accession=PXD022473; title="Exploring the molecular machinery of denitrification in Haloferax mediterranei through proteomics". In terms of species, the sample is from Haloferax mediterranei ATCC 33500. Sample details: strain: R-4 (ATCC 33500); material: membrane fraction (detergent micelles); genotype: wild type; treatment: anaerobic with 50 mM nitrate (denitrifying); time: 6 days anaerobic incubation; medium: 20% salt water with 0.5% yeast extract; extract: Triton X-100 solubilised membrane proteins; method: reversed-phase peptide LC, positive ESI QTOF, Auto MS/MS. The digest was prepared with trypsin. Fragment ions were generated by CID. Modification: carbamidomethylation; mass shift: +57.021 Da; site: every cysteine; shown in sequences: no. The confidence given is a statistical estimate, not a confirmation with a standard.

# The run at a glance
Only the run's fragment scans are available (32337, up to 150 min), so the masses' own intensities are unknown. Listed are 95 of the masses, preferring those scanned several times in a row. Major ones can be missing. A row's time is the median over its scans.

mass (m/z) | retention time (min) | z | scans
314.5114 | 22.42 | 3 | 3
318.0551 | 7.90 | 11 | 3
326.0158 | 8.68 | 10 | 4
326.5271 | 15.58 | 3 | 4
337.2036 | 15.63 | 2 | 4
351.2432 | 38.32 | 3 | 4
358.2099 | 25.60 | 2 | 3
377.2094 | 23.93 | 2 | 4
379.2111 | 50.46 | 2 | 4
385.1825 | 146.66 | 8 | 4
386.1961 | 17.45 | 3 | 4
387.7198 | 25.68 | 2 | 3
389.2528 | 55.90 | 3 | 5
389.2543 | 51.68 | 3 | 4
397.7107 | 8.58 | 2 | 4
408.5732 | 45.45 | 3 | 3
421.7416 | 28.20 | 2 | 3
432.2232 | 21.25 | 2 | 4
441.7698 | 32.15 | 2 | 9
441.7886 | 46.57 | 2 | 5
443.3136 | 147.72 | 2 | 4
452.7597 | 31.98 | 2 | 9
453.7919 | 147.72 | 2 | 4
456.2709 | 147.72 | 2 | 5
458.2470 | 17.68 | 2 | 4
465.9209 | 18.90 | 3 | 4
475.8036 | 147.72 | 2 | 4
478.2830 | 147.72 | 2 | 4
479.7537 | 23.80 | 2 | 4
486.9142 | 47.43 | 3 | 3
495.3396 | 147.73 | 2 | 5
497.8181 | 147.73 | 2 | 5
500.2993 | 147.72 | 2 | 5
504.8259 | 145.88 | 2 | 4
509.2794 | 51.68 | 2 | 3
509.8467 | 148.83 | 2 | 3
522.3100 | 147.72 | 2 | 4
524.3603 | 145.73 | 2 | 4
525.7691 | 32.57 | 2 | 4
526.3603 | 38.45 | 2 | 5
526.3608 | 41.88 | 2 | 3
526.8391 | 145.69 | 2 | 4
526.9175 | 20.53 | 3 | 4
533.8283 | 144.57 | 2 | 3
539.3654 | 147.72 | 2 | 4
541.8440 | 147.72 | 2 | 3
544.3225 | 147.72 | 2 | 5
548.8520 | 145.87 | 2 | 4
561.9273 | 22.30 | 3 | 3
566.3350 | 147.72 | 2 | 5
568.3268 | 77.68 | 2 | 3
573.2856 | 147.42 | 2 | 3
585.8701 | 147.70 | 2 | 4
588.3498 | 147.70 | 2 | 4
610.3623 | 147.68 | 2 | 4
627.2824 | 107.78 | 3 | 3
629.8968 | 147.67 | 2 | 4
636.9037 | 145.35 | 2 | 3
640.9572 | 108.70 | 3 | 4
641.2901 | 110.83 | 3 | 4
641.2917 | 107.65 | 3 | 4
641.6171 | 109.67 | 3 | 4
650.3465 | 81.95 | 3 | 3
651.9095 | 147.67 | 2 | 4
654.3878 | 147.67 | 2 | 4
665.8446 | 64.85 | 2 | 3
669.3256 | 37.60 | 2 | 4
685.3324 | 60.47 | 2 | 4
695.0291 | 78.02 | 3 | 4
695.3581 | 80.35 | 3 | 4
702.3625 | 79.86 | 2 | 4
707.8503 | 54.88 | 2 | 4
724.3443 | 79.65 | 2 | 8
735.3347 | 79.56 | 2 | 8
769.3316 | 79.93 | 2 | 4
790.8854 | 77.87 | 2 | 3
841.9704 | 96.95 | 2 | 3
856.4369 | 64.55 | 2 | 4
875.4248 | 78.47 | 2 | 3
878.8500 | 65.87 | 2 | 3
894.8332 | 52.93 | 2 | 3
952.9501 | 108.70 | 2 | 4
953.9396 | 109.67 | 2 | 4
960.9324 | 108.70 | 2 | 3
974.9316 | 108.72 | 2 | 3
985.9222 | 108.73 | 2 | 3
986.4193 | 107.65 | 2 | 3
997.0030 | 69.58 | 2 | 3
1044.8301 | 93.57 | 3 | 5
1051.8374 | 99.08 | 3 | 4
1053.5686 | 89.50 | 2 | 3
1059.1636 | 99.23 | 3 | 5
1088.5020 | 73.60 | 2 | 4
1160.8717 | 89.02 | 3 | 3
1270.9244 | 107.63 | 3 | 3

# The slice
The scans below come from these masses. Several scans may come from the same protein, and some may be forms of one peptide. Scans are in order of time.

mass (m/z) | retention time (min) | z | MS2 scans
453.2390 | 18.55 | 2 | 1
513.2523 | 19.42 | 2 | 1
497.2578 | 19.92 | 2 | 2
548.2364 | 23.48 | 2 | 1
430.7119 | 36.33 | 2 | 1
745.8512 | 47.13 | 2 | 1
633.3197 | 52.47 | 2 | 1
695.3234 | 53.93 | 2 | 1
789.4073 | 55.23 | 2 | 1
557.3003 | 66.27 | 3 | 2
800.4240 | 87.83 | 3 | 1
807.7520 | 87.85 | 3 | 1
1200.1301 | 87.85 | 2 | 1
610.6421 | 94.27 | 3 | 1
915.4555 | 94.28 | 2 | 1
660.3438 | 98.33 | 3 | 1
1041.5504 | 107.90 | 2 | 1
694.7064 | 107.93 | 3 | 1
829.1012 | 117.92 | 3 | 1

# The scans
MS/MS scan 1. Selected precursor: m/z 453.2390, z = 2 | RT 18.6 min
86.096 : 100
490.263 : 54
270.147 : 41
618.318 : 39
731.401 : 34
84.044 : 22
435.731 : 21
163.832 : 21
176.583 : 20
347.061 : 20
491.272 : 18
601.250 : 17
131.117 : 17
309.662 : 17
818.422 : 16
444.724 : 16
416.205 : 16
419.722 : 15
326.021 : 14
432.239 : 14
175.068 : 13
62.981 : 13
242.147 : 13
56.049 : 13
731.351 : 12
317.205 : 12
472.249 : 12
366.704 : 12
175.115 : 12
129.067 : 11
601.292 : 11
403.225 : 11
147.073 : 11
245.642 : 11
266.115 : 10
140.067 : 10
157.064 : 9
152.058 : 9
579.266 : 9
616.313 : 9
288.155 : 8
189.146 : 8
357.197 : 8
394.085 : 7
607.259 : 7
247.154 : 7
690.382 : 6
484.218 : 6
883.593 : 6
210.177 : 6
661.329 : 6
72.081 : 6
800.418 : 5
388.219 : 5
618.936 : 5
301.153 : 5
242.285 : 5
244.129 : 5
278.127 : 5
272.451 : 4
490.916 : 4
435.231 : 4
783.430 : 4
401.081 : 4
Rank 1: SSLQSVER
Probability correct: 99%
Peak assignments: 72.08 -> imm(V); 84.04 -> imm(E-H2O); 86.10 -> imm(L/I); 157.06 -> b2-H2O; 175.07 -> b2; 175.12 -> y1; 242.15 -> int. LQ; 270.15 -> b3-H2O; 288.16 -> b3; 301.15 -> y5-NH3²⁺; 309.66 -> y5²⁺; 357.20 -> y6-H2O²⁺; 388.22 -> a4; 403.23 -> y3; 416.21 -> b4; 444.72 -> parent-NH3²⁺; 472.25 -> y4-H2O; 490.26 -> y4; 601.29 -> y5-NH3; 618.32 -> y5; 731.35 -> b7; 731.40 -> y6; 800.42 -> y7-H2O; 818.42 -> y7

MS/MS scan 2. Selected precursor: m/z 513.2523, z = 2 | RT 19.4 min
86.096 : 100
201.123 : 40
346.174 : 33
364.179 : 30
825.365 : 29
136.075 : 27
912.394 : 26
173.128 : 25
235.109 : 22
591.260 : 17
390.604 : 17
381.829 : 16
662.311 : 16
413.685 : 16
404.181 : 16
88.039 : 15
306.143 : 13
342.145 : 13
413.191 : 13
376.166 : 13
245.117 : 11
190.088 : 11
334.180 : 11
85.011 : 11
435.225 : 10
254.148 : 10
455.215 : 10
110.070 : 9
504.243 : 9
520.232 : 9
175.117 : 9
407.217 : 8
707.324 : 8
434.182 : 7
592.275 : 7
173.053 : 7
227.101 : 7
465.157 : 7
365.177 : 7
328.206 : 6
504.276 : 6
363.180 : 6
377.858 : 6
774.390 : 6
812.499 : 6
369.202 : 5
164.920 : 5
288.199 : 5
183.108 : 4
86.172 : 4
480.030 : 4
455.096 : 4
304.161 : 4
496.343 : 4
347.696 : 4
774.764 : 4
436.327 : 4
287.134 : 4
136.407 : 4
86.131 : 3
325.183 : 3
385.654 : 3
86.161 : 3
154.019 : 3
Rank 1: ISYAASEER
Probability correct: 90%
Peak assignments: 86.10 -> imm(L/I); 136.08 -> imm(Y); 173.13 -> a2; 175.12 -> y1; 201.12 -> b2; 235.11 -> int. YA; 287.13 -> y2-NH3; 304.16 -> y2; 306.14 -> int. YAA; 346.17 -> b3-H2O; 404.18 -> y7-H2O²⁺; 413.19 -> y7²⁺; 435.23 -> b4; 504.24 -> parent-H2O²⁺; 520.23 -> y4; 662.31 -> y6; 825.37 -> y7; 912.39 -> y8

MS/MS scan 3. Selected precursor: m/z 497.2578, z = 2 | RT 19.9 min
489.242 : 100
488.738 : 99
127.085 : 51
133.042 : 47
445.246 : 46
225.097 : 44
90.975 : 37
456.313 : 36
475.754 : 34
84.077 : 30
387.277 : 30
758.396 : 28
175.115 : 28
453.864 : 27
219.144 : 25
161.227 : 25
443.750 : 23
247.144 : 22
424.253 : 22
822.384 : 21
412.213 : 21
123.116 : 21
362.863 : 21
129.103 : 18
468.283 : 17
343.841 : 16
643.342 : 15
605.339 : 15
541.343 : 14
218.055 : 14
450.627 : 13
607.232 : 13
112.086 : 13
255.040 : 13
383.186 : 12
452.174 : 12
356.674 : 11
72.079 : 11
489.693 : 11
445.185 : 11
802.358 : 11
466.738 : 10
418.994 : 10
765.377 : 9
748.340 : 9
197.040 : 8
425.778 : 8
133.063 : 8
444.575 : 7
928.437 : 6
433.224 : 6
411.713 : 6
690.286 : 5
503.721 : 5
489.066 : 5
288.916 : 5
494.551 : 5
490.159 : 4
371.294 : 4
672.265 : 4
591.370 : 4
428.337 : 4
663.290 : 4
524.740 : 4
Rank 1: unassigned

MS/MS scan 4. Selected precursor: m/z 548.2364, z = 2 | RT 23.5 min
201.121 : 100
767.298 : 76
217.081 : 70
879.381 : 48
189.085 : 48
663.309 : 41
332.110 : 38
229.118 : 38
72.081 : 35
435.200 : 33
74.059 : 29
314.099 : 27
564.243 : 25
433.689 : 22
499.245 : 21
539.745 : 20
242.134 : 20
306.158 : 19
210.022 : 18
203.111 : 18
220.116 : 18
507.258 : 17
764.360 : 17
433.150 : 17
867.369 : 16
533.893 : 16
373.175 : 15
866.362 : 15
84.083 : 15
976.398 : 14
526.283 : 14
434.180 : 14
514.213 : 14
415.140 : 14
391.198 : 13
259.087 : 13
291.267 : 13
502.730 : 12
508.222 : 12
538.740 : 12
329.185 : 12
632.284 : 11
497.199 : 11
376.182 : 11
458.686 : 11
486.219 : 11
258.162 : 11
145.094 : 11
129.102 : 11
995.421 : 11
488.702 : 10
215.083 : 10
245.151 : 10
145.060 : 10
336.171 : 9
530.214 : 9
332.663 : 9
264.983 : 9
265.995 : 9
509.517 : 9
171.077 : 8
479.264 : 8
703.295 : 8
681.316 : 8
Rank 1: TDDTVEEMR
Probability correct: 99%
Peak assignments: 72.08 -> imm(V); 74.06 -> a1; 189.09 -> a2; 217.08 -> b2; 306.16 -> y2; 314.10 -> b3-H2O; 332.11 -> b3; 415.14 -> b4-H2O; 433.15 -> b4; 435.20 -> y3; 488.70 -> y8-H2O²⁺; 514.21 -> b5-H2O; 564.24 -> y4; 663.31 -> y5; 764.36 -> y6; 879.38 -> y7; 976.40 -> y8-H2O

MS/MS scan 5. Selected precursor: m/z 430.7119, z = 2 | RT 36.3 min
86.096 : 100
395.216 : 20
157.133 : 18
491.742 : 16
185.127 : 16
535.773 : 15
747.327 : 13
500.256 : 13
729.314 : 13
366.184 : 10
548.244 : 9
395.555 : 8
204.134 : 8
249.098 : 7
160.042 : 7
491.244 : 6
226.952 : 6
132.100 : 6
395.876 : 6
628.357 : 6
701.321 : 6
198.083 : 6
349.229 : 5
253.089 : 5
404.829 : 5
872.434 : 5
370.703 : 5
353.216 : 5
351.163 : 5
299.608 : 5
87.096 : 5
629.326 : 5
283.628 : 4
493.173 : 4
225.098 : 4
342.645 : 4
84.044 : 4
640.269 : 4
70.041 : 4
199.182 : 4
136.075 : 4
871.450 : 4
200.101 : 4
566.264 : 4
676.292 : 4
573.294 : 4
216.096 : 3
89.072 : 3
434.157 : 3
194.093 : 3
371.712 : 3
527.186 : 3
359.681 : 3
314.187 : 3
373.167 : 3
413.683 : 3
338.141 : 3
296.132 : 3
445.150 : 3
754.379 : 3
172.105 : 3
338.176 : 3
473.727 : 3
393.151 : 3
Rank 1: LAEHDYI
Probability correct: 90%
Peak assignments: 84.04 -> imm(E-H2O); 86.10 -> imm(L/I); 132.10 -> y1; 136.08 -> imm(Y); 157.13 -> a2; 185.13 -> b2; 283.63 -> b5²⁺; 548.24 -> b5-H2O; 566.26 -> b5; 676.29 -> y5; 701.32 -> a6; 729.31 -> b6; 747.33 -> y6

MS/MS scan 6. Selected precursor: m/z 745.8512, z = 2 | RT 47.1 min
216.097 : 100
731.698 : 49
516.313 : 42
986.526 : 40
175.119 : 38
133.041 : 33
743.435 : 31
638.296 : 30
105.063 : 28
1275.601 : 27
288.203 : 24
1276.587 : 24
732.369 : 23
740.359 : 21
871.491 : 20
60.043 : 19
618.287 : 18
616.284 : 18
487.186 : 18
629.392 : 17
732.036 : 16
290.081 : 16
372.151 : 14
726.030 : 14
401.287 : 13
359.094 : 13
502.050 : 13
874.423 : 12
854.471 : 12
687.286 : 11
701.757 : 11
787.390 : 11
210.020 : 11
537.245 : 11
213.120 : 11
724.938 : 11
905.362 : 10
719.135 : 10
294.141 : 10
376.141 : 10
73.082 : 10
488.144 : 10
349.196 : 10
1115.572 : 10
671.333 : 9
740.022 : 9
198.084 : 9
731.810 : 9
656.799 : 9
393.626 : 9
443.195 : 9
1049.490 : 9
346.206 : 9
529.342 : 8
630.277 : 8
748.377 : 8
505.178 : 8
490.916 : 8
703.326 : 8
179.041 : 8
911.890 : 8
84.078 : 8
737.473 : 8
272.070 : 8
Rank 1: SQCEDQNIDLIR
Probability correct: 99%
Peak assignments: 60.04 -> imm(S); 175.12 -> y1; 198.08 -> b2-H2O; 216.10 -> b2; 272.07 -> int. CE-H2O; 288.20 -> y2; 290.08 -> int. CE; 401.29 -> y3; 488.14 -> b4-NH3; 505.18 -> b4; 516.31 -> y4; 629.39 -> y5; 638.30 -> y10²⁺; 743.44 -> y6; 854.47 -> y7-NH3; 871.49 -> y7; 986.53 -> y8; 1115.57 -> y9; 1275.60 -> y10

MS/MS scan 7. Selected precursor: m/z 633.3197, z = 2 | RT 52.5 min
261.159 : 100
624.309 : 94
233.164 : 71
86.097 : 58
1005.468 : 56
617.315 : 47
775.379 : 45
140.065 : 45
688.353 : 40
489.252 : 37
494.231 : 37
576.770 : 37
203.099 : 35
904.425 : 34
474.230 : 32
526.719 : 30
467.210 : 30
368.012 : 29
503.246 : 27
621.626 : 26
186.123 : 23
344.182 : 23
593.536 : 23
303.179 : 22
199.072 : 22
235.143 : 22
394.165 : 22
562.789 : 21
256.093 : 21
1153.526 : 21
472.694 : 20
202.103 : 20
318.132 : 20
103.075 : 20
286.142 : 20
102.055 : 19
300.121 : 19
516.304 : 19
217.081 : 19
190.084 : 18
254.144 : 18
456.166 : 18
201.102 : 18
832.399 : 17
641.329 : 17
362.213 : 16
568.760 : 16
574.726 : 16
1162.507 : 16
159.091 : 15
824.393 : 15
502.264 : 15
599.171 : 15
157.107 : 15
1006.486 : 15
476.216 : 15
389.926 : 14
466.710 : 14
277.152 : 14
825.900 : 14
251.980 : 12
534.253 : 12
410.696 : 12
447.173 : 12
Rank 1: LFTESAGAWQR
Probability correct: 99%
Peak assignments: 86.10 -> imm(L/I); 102.06 -> imm(E); 157.11 -> y1-H2O; 159.09 -> imm(W); 199.07 -> int. ES-H2O; 217.08 -> int. ES; 233.16 -> a2; 261.16 -> b2; 303.18 -> y2; 362.21 -> b3; 489.25 -> y3; 494.23 -> y9-H2O²⁺; 503.25 -> y9²⁺; 576.77 -> y10²⁺; 617.32 -> y5; 624.31 -> parent-H2O²⁺; 688.35 -> y6; 775.38 -> y7; 904.43 -> y8; 1005.47 -> y9

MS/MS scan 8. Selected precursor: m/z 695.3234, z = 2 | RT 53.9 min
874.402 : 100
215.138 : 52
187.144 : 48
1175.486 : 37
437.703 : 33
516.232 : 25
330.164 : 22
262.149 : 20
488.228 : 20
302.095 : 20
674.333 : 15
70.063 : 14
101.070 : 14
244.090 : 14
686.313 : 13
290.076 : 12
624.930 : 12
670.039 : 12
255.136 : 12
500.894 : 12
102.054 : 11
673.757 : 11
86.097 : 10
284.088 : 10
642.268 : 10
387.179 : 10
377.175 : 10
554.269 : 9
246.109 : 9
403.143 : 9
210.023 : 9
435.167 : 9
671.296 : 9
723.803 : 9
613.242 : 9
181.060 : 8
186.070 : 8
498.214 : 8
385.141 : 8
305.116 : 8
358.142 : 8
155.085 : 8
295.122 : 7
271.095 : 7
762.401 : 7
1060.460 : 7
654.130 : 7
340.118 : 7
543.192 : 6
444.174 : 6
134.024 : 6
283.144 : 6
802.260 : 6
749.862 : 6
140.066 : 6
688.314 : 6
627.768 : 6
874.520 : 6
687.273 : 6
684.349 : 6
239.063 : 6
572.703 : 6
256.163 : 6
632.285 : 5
Rank 1: TLDGEPWDVDSR
Probability correct: 90%
Peak assignments: 70.06 -> imm(P); 86.10 -> imm(L/I); 102.05 -> imm(E); 187.14 -> a2; 215.14 -> b2; 262.15 -> y2; 284.09 -> int. DGE-H2O; 302.10 -> int. DGE; 330.16 -> b3; 377.18 -> y3; 437.70 -> y7²⁺; 498.21 -> b5-H2O; 516.23 -> b5; 686.31 -> parent-H2O²⁺; 874.40 -> y7; 1060.46 -> y9; 1175.49 -> y10

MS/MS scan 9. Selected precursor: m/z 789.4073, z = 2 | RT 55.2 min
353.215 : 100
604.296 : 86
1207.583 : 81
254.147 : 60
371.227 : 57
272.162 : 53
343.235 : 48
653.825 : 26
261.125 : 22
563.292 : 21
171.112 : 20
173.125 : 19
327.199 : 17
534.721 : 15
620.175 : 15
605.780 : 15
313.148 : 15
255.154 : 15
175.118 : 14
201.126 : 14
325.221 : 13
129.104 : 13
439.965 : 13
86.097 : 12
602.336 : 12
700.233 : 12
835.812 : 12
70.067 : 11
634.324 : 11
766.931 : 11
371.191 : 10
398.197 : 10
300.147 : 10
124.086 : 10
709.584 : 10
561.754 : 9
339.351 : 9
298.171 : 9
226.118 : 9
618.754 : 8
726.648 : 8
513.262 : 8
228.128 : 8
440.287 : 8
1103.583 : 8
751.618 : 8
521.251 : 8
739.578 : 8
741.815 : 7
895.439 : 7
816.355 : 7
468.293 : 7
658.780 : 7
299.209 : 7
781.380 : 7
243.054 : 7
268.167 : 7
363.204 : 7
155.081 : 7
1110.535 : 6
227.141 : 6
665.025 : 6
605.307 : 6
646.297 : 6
Rank 1: VATVPGSAFNAPGYAR
Probability correct: 99%
Peak assignments: 70.07 -> imm(P); 155.08 -> int. PG; 171.11 -> b2; 175.12 -> y1; 226.12 -> int. APG; 254.15 -> b3-H2O; 272.16 -> b3; 313.15 -> int. PGSA; 343.24 -> a4; 353.22 -> b4-H2O; 371.23 -> b4; 563.29 -> y5; 604.30 -> y12²⁺; 634.32 -> y6; 653.83 -> y13²⁺; 895.44 -> y8; 1110.54 -> y11; 1207.58 -> y12

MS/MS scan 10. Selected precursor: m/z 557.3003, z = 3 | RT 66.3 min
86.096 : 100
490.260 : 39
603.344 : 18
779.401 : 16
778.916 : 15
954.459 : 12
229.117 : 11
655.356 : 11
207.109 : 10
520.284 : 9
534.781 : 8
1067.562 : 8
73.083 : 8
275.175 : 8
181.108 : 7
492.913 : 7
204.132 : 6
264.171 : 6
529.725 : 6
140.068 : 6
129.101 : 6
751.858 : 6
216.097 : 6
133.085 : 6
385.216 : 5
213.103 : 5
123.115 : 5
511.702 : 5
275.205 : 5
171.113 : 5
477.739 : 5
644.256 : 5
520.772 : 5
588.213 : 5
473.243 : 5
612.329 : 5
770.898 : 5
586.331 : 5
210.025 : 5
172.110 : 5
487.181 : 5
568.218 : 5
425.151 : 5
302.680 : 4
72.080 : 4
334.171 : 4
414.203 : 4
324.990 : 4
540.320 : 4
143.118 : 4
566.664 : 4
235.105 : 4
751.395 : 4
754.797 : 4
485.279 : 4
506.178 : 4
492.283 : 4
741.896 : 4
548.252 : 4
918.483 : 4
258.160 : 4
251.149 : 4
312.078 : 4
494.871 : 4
Rank 1: LGYLHAPSDLISQAGK
Probability correct: 99%
Peak assignments: 86.10 -> imm(L/I); 129.10 -> y1-H2O; 143.12 -> a2; 171.11 -> b2; 204.13 -> y2; 216.10 -> int. SQ; 229.12 -> int. DL; 251.15 -> int. LH; 275.18 -> y3; 334.17 -> b3; 385.22 -> y4-H2O; 473.24 -> y5-NH3; 477.74 -> b9²⁺; 490.26 -> y5; 534.78 -> y11-H2O²⁺; 603.34 -> y6; 612.33 -> y12²⁺; 655.36 -> b6; 741.90 -> y14-NH3²⁺; 778.92 -> y15²⁺; 918.48 -> y9; 954.46 -> b9; 1067.56 -> b10

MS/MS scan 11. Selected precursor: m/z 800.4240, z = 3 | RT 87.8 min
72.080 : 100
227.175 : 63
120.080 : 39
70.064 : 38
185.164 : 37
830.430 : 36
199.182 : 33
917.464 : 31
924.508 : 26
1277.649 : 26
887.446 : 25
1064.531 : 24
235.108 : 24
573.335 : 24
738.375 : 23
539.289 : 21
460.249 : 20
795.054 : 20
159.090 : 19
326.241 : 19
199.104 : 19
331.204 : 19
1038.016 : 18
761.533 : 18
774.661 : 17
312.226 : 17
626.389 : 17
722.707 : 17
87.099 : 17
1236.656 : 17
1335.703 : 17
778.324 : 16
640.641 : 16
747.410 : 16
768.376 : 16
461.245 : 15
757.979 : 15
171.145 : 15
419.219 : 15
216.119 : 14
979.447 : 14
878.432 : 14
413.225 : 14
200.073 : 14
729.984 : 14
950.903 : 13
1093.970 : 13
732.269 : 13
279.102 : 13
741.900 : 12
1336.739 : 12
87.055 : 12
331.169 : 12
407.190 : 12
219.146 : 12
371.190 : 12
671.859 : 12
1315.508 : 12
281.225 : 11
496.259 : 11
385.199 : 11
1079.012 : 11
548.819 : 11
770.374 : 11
Rank 1: LLVVNSPSNPTGGVFSDAALEGVR
Probability correct: 99%
Peak assignments: 70.06 -> imm(P); 72.08 -> imm(V); 87.06 -> imm(N); 120.08 -> imm(F); 199.18 -> a2; 227.18 -> b2; 235.11 -> int. FS; 312.23 -> int. LVV; 326.24 -> b3; 331.20 -> y3; 371.19 -> int. DAAL; 460.25 -> y4; 573.34 -> y5; 626.39 -> b6; 738.38 -> y15²⁺; 830.43 -> y8; 878.43 -> y18-H2O²⁺; 887.45 -> y18²⁺; 917.46 -> y9; 924.51 -> b9; 979.45 -> y20-NH3²⁺; 1064.53 -> y10; 1236.66 -> b13; 1277.65 -> y13; 1335.70 -> b14

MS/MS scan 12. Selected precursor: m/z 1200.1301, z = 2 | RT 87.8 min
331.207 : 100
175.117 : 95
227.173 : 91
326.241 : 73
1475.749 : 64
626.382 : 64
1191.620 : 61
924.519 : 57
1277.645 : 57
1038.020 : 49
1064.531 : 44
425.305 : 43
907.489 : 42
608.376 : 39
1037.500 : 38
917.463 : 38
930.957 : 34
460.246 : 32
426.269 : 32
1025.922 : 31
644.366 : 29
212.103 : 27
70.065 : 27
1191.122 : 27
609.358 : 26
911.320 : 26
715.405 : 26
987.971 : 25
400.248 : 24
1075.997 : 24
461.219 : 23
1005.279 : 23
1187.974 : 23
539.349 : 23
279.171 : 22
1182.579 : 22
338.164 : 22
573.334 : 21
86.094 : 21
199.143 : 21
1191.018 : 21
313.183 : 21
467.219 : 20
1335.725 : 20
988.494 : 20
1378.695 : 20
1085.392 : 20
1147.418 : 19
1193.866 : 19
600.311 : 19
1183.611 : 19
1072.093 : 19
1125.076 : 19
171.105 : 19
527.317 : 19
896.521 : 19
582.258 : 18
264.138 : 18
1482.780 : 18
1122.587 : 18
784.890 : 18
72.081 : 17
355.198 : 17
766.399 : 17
Same neutral mass as scan 11, in a different charge state and at about the same time. Shared peaks include scan 11's b9, b14, y3, y4, y5, y9, y10 and y13.
Rank 1: LLVVNSPSNPTGGVFSDAALEGVR
Probability correct: 99%
Peak assignments: 70.07 -> imm(P); 72.08 -> imm(V); 86.09 -> imm(L/I); 175.12 -> y1; 199.14 -> int. VV; 212.10 -> int. NP; 227.17 -> b2; 313.18 -> int. VVN; 326.24 -> b3; 331.21 -> y3; 425.31 -> b4; 426.27 -> int. LVVN; 460.25 -> y4; 539.35 -> b5; 573.33 -> y5; 608.38 -> b6-H2O; 609.36 -> b6-NH3; 626.38 -> b6; 644.37 -> y6; 715.41 -> y7; 907.49 -> b9-NH3; 917.46 -> y9; 924.52 -> b9; 930.96 -> y19²⁺; 987.97 -> y20²⁺; 1037.50 -> y21²⁺; 1064.53 -> y10; 1122.59 -> b11; 1191.12 -> parent-H2O²⁺; 1191.62 -> parent-NH3²⁺; 1277.65 -> y13; 1335.73 -> b14; 1378.70 -> y14; 1475.75 -> y15; 1482.78 -> b15

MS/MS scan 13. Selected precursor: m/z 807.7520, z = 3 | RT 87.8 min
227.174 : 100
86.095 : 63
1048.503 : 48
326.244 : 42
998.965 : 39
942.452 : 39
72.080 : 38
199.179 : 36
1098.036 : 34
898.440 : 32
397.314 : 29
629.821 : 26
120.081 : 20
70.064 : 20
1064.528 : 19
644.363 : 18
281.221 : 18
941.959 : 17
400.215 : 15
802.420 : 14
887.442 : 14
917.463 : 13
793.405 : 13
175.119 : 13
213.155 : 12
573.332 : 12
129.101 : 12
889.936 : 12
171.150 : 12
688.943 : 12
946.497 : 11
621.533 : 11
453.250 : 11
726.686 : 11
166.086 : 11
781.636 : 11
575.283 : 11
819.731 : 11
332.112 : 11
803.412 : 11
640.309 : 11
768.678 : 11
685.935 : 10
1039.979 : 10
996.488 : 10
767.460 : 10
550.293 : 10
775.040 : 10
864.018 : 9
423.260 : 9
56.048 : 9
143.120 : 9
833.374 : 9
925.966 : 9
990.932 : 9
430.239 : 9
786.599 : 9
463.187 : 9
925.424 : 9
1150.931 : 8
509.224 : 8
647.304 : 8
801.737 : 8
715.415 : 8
Rank 1: none found

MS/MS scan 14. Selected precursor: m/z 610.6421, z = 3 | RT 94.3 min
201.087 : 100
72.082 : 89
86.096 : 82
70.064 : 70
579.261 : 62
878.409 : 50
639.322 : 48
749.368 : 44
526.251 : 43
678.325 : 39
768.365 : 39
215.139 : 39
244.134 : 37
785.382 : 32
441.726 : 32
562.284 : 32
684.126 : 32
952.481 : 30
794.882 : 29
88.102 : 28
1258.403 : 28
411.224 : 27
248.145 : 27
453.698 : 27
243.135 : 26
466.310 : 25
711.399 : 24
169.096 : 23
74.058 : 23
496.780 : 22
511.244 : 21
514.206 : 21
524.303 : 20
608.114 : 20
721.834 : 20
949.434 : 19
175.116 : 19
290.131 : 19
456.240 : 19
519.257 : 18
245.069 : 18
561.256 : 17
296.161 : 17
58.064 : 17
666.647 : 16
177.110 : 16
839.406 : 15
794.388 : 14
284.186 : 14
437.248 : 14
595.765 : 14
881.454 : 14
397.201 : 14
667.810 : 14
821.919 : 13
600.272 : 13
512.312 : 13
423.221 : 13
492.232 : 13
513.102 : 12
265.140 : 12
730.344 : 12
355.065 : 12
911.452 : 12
Rank 1: LEPALDELAEAVSDETK
Probability correct: 99%
Peak assignments: 70.06 -> imm(P); 72.08 -> imm(V); 86.10 -> imm(L/I); 169.10 -> int. PA; 201.09 -> int. AE; 215.14 -> a2; 243.14 -> b2; 290.13 -> y5²⁺; 411.22 -> b4; 492.23 -> y4; 524.30 -> b5; 526.25 -> int. PALDE; 561.26 -> y5-H2O; 579.26 -> y5; 639.32 -> b6; 678.33 -> y6; 749.37 -> y7; 768.37 -> b7; 785.38 -> y15-H2O²⁺; 794.39 -> y15²⁺; 878.41 -> y8; 881.45 -> b8; 949.43 -> y9; 952.48 -> b9

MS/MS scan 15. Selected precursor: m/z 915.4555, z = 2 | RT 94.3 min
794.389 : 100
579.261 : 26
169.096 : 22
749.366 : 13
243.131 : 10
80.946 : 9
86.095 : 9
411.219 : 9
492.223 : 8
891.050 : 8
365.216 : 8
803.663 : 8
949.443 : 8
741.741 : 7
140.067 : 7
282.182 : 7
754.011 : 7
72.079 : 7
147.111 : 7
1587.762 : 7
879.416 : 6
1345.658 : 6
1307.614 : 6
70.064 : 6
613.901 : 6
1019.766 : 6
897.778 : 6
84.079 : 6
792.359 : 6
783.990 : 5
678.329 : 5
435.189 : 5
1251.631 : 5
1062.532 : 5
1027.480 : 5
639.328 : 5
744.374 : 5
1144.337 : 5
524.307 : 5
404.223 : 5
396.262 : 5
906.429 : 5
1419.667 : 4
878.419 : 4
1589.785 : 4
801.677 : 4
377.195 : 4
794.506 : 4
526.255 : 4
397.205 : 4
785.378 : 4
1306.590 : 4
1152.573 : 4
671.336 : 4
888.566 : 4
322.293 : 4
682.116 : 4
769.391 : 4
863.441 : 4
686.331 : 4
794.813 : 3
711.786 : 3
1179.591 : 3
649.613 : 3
Same neutral mass as scan 14, at another charge and at about the same time. Recurring here: scan 14's b6, y4, y5, y6, y7, y8, y9 and y15²⁺.
Rank 1: LEPALDELAEAVSDETK
Probability correct: 99%
Peak assignments: 70.06 -> imm(P); 72.08 -> imm(V); 84.08 -> imm(K-NH3); 86.10 -> imm(L/I); 147.11 -> y1; 169.10 -> int. PA; 243.13 -> b2; 282.18 -> int. PAL; 377.20 -> y3; 397.21 -> int. PALD; 411.22 -> b4; 492.22 -> y4; 524.31 -> b5; 579.26 -> y5; 639.33 -> b6; 678.33 -> y6; 749.37 -> y7; 785.38 -> y15-H2O²⁺; 794.39 -> y15²⁺; 863.44 -> b8-H2O; 878.42 -> y8; 906.43 -> parent-H2O²⁺; 949.44 -> y9; 1062.53 -> y10; 1152.57 -> b11; 1251.63 -> b12; 1306.59 -> y12; 1419.67 -> y13; 1587.76 -> y15

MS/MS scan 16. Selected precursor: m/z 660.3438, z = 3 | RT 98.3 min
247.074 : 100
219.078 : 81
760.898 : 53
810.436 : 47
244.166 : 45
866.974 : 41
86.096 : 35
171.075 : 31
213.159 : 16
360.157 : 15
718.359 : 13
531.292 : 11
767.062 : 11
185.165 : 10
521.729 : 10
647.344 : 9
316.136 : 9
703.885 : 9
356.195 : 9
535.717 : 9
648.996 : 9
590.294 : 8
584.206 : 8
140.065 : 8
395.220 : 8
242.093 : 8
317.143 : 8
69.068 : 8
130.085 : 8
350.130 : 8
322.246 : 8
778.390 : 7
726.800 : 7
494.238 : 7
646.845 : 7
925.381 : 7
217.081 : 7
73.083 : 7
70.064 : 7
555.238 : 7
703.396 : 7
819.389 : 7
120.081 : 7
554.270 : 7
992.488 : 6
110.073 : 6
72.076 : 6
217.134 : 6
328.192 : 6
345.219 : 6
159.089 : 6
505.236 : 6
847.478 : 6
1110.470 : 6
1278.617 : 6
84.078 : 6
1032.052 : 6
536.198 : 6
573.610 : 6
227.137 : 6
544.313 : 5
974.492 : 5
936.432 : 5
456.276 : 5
Rank 1: DMLVDLLAEHDVDVAVPK
Probability correct: 90%
Peak assignments: 70.06 -> imm(P); 86.10 -> imm(L/I); 110.07 -> imm(H); 130.09 -> y1-NH3; 185.17 -> int. LV-CO; 213.16 -> int. LV; 219.08 -> a2; 227.14 -> y2-NH3; 244.17 -> y2; 247.07 -> b2; 360.16 -> b3; 590.29 -> y11²⁺; 646.85 -> y12²⁺; 647.34 -> y12²⁺+i; 703.40 -> y13²⁺; 760.90 -> y14²⁺; 810.44 -> y15²⁺; 866.97 -> y16²⁺

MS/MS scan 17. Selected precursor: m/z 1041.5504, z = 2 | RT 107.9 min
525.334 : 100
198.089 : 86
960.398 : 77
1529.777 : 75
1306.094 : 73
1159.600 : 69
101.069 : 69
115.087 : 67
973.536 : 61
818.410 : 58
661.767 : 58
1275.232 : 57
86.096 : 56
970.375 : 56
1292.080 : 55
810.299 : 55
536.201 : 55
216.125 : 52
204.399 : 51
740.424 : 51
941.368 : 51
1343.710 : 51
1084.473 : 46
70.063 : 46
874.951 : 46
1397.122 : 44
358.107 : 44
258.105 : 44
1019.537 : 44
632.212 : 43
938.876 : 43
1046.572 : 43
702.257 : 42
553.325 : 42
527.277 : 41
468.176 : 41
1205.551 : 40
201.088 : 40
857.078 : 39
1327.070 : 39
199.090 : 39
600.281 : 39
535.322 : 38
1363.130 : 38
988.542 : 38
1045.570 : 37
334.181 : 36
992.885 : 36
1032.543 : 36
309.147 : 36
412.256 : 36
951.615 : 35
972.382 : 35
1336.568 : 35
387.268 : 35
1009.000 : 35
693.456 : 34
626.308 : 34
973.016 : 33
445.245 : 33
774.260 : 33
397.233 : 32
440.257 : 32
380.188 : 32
Rank 1: LPQTLGEALDALETNEVLR
Probability correct: 90%
Peak assignments: 70.06 -> imm(P); 86.10 -> imm(L/I); 101.07 -> imm(Q); 387.27 -> y3; 412.26 -> a4; 440.26 -> b4; 535.32 -> b5-H2O; 553.33 -> b5; 973.54 -> y8; 1032.54 -> parent-H2O²⁺; 1159.60 -> y10; 1343.71 -> y12; 1529.78 -> y14

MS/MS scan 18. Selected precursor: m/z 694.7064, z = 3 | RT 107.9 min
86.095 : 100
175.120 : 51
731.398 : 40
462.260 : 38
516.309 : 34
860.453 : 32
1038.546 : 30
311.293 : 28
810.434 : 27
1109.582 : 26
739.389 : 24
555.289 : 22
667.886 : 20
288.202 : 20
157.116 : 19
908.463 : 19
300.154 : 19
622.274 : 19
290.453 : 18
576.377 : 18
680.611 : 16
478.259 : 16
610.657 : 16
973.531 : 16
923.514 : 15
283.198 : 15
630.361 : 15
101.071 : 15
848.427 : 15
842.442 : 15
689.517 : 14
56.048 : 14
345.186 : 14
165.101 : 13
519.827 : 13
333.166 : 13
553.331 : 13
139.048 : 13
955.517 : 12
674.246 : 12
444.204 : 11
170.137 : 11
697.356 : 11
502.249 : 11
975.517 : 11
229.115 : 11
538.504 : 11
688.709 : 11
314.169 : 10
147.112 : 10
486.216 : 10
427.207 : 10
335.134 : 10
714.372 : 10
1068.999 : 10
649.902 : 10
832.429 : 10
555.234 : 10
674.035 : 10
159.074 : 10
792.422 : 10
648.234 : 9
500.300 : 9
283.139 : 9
Rank 1: LPQTLGEALDALETNEVLR
Probability correct: 98%
Peak assignments: 86.10 -> imm(L/I); 101.07 -> imm(Q); 175.12 -> y1; 288.20 -> y2; 300.15 -> int. LGE; 314.17 -> int. EAL; 478.26 -> y8-H2O²⁺; 516.31 -> y4; 553.33 -> b5; 630.36 -> y5; 688.71 -> parent-H2O³⁺; 714.37 -> y6-NH3; 731.40 -> y6; 739.39 -> b7; 792.42 -> b8-H2O; 810.43 -> b8; 842.44 -> y7-H2O; 860.45 -> y7; 923.51 -> b9; 955.52 -> y8-H2O; 973.53 -> y8; 1038.55 -> b10; 1109.58 -> b11

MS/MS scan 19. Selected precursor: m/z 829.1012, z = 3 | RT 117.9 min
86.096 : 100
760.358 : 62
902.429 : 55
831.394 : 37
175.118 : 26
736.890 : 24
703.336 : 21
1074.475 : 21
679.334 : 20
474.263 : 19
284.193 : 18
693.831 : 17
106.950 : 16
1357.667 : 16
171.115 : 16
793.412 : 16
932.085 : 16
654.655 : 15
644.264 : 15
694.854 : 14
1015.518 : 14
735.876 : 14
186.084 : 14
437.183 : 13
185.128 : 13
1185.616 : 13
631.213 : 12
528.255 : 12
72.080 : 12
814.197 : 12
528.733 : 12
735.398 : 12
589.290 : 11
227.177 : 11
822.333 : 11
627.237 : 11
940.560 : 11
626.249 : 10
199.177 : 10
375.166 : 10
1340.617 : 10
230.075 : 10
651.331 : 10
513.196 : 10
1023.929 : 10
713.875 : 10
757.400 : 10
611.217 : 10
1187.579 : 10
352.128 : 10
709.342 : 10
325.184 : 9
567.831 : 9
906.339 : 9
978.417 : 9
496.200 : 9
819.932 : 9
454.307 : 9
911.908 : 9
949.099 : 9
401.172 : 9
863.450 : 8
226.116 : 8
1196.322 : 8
Rank 1: GADNTANPYLGLIGLLAAGNDGIER
Probability correct: 90%
Peak assignments: 86.10 -> imm(L/I); 175.12 -> y1; 185.13 -> int. LA; 199.18 -> int. LI-CO; 227.18 -> int. LI; 230.08 -> int. DN; 375.17 -> int. NPY; 474.26 -> y4; 513.20 -> b6-NH3; 589.29 -> y5; 626.25 -> b7-H2O; 627.24 -> b7-NH3; 644.26 -> b7; 703.34 -> y6; 760.36 -> y7; 831.39 -> y8; 902.43 -> y9; 1015.52 -> y10; 1074.48 -> b11; 1185.62 -> y12; 1187.58 -> b12; 1357.67 -> b14

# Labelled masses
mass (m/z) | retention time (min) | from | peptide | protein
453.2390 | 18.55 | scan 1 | SSLQSVER | glnA2
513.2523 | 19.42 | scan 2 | ISYAASEER | avtA
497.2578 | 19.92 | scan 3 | unknown | -
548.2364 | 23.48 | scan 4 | TDDTVEEMR | avtA
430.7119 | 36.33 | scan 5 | LAEHDYI | avtA
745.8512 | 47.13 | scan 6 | SQCEDQNIDLIR | glnA2
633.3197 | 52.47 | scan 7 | LFTESAGAWQR | glnA2
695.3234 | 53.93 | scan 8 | TLDGEPWDVDSR | glnA2
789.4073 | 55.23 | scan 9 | VATVPGSAFNAPGYAR | avtA
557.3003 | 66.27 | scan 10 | LGYLHAPSDLISQAGK | avtA
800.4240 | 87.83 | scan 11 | LLVVNSPSNPTGGVFSDAALEGVR | avtA
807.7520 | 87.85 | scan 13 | unknown | -
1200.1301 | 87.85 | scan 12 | LLVVNSPSNPTGGVFSDAALEGVR | avtA
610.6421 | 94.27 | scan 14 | LEPALDELAEAVSDETK | avtA
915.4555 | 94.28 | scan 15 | LEPALDELAEAVSDETK | avtA
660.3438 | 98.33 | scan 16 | DMLVDLLAEHDVDVAVPK | avtA
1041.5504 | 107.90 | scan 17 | LPQTLGEALDALETNEVLR | glnA2
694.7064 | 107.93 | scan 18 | LPQTLGEALDALETNEVLR | glnA2
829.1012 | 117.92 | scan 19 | GADNTANPYLGLIGLLAAGNDGIER | glnA2

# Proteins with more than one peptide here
- Scans 1, 6, 7, 8, 17, 18 and 19: 6 peptides of Gamma-glutamylputrescine synthetase (glnA2, I3R584). These scans cover residues 9-20, 102-121, 338-362, 390-408 and 429-439 of its 446 residues.
- Scans 2, 4, 5, 9, 10, 11, 12, 14, 15 and 16: 8 peptides of Aminotransferase (avtA, I3R379). These scans cover residues 151-191, 247-262, 287-295, 303-320, 346-370 and 378-384 of its 384 residues.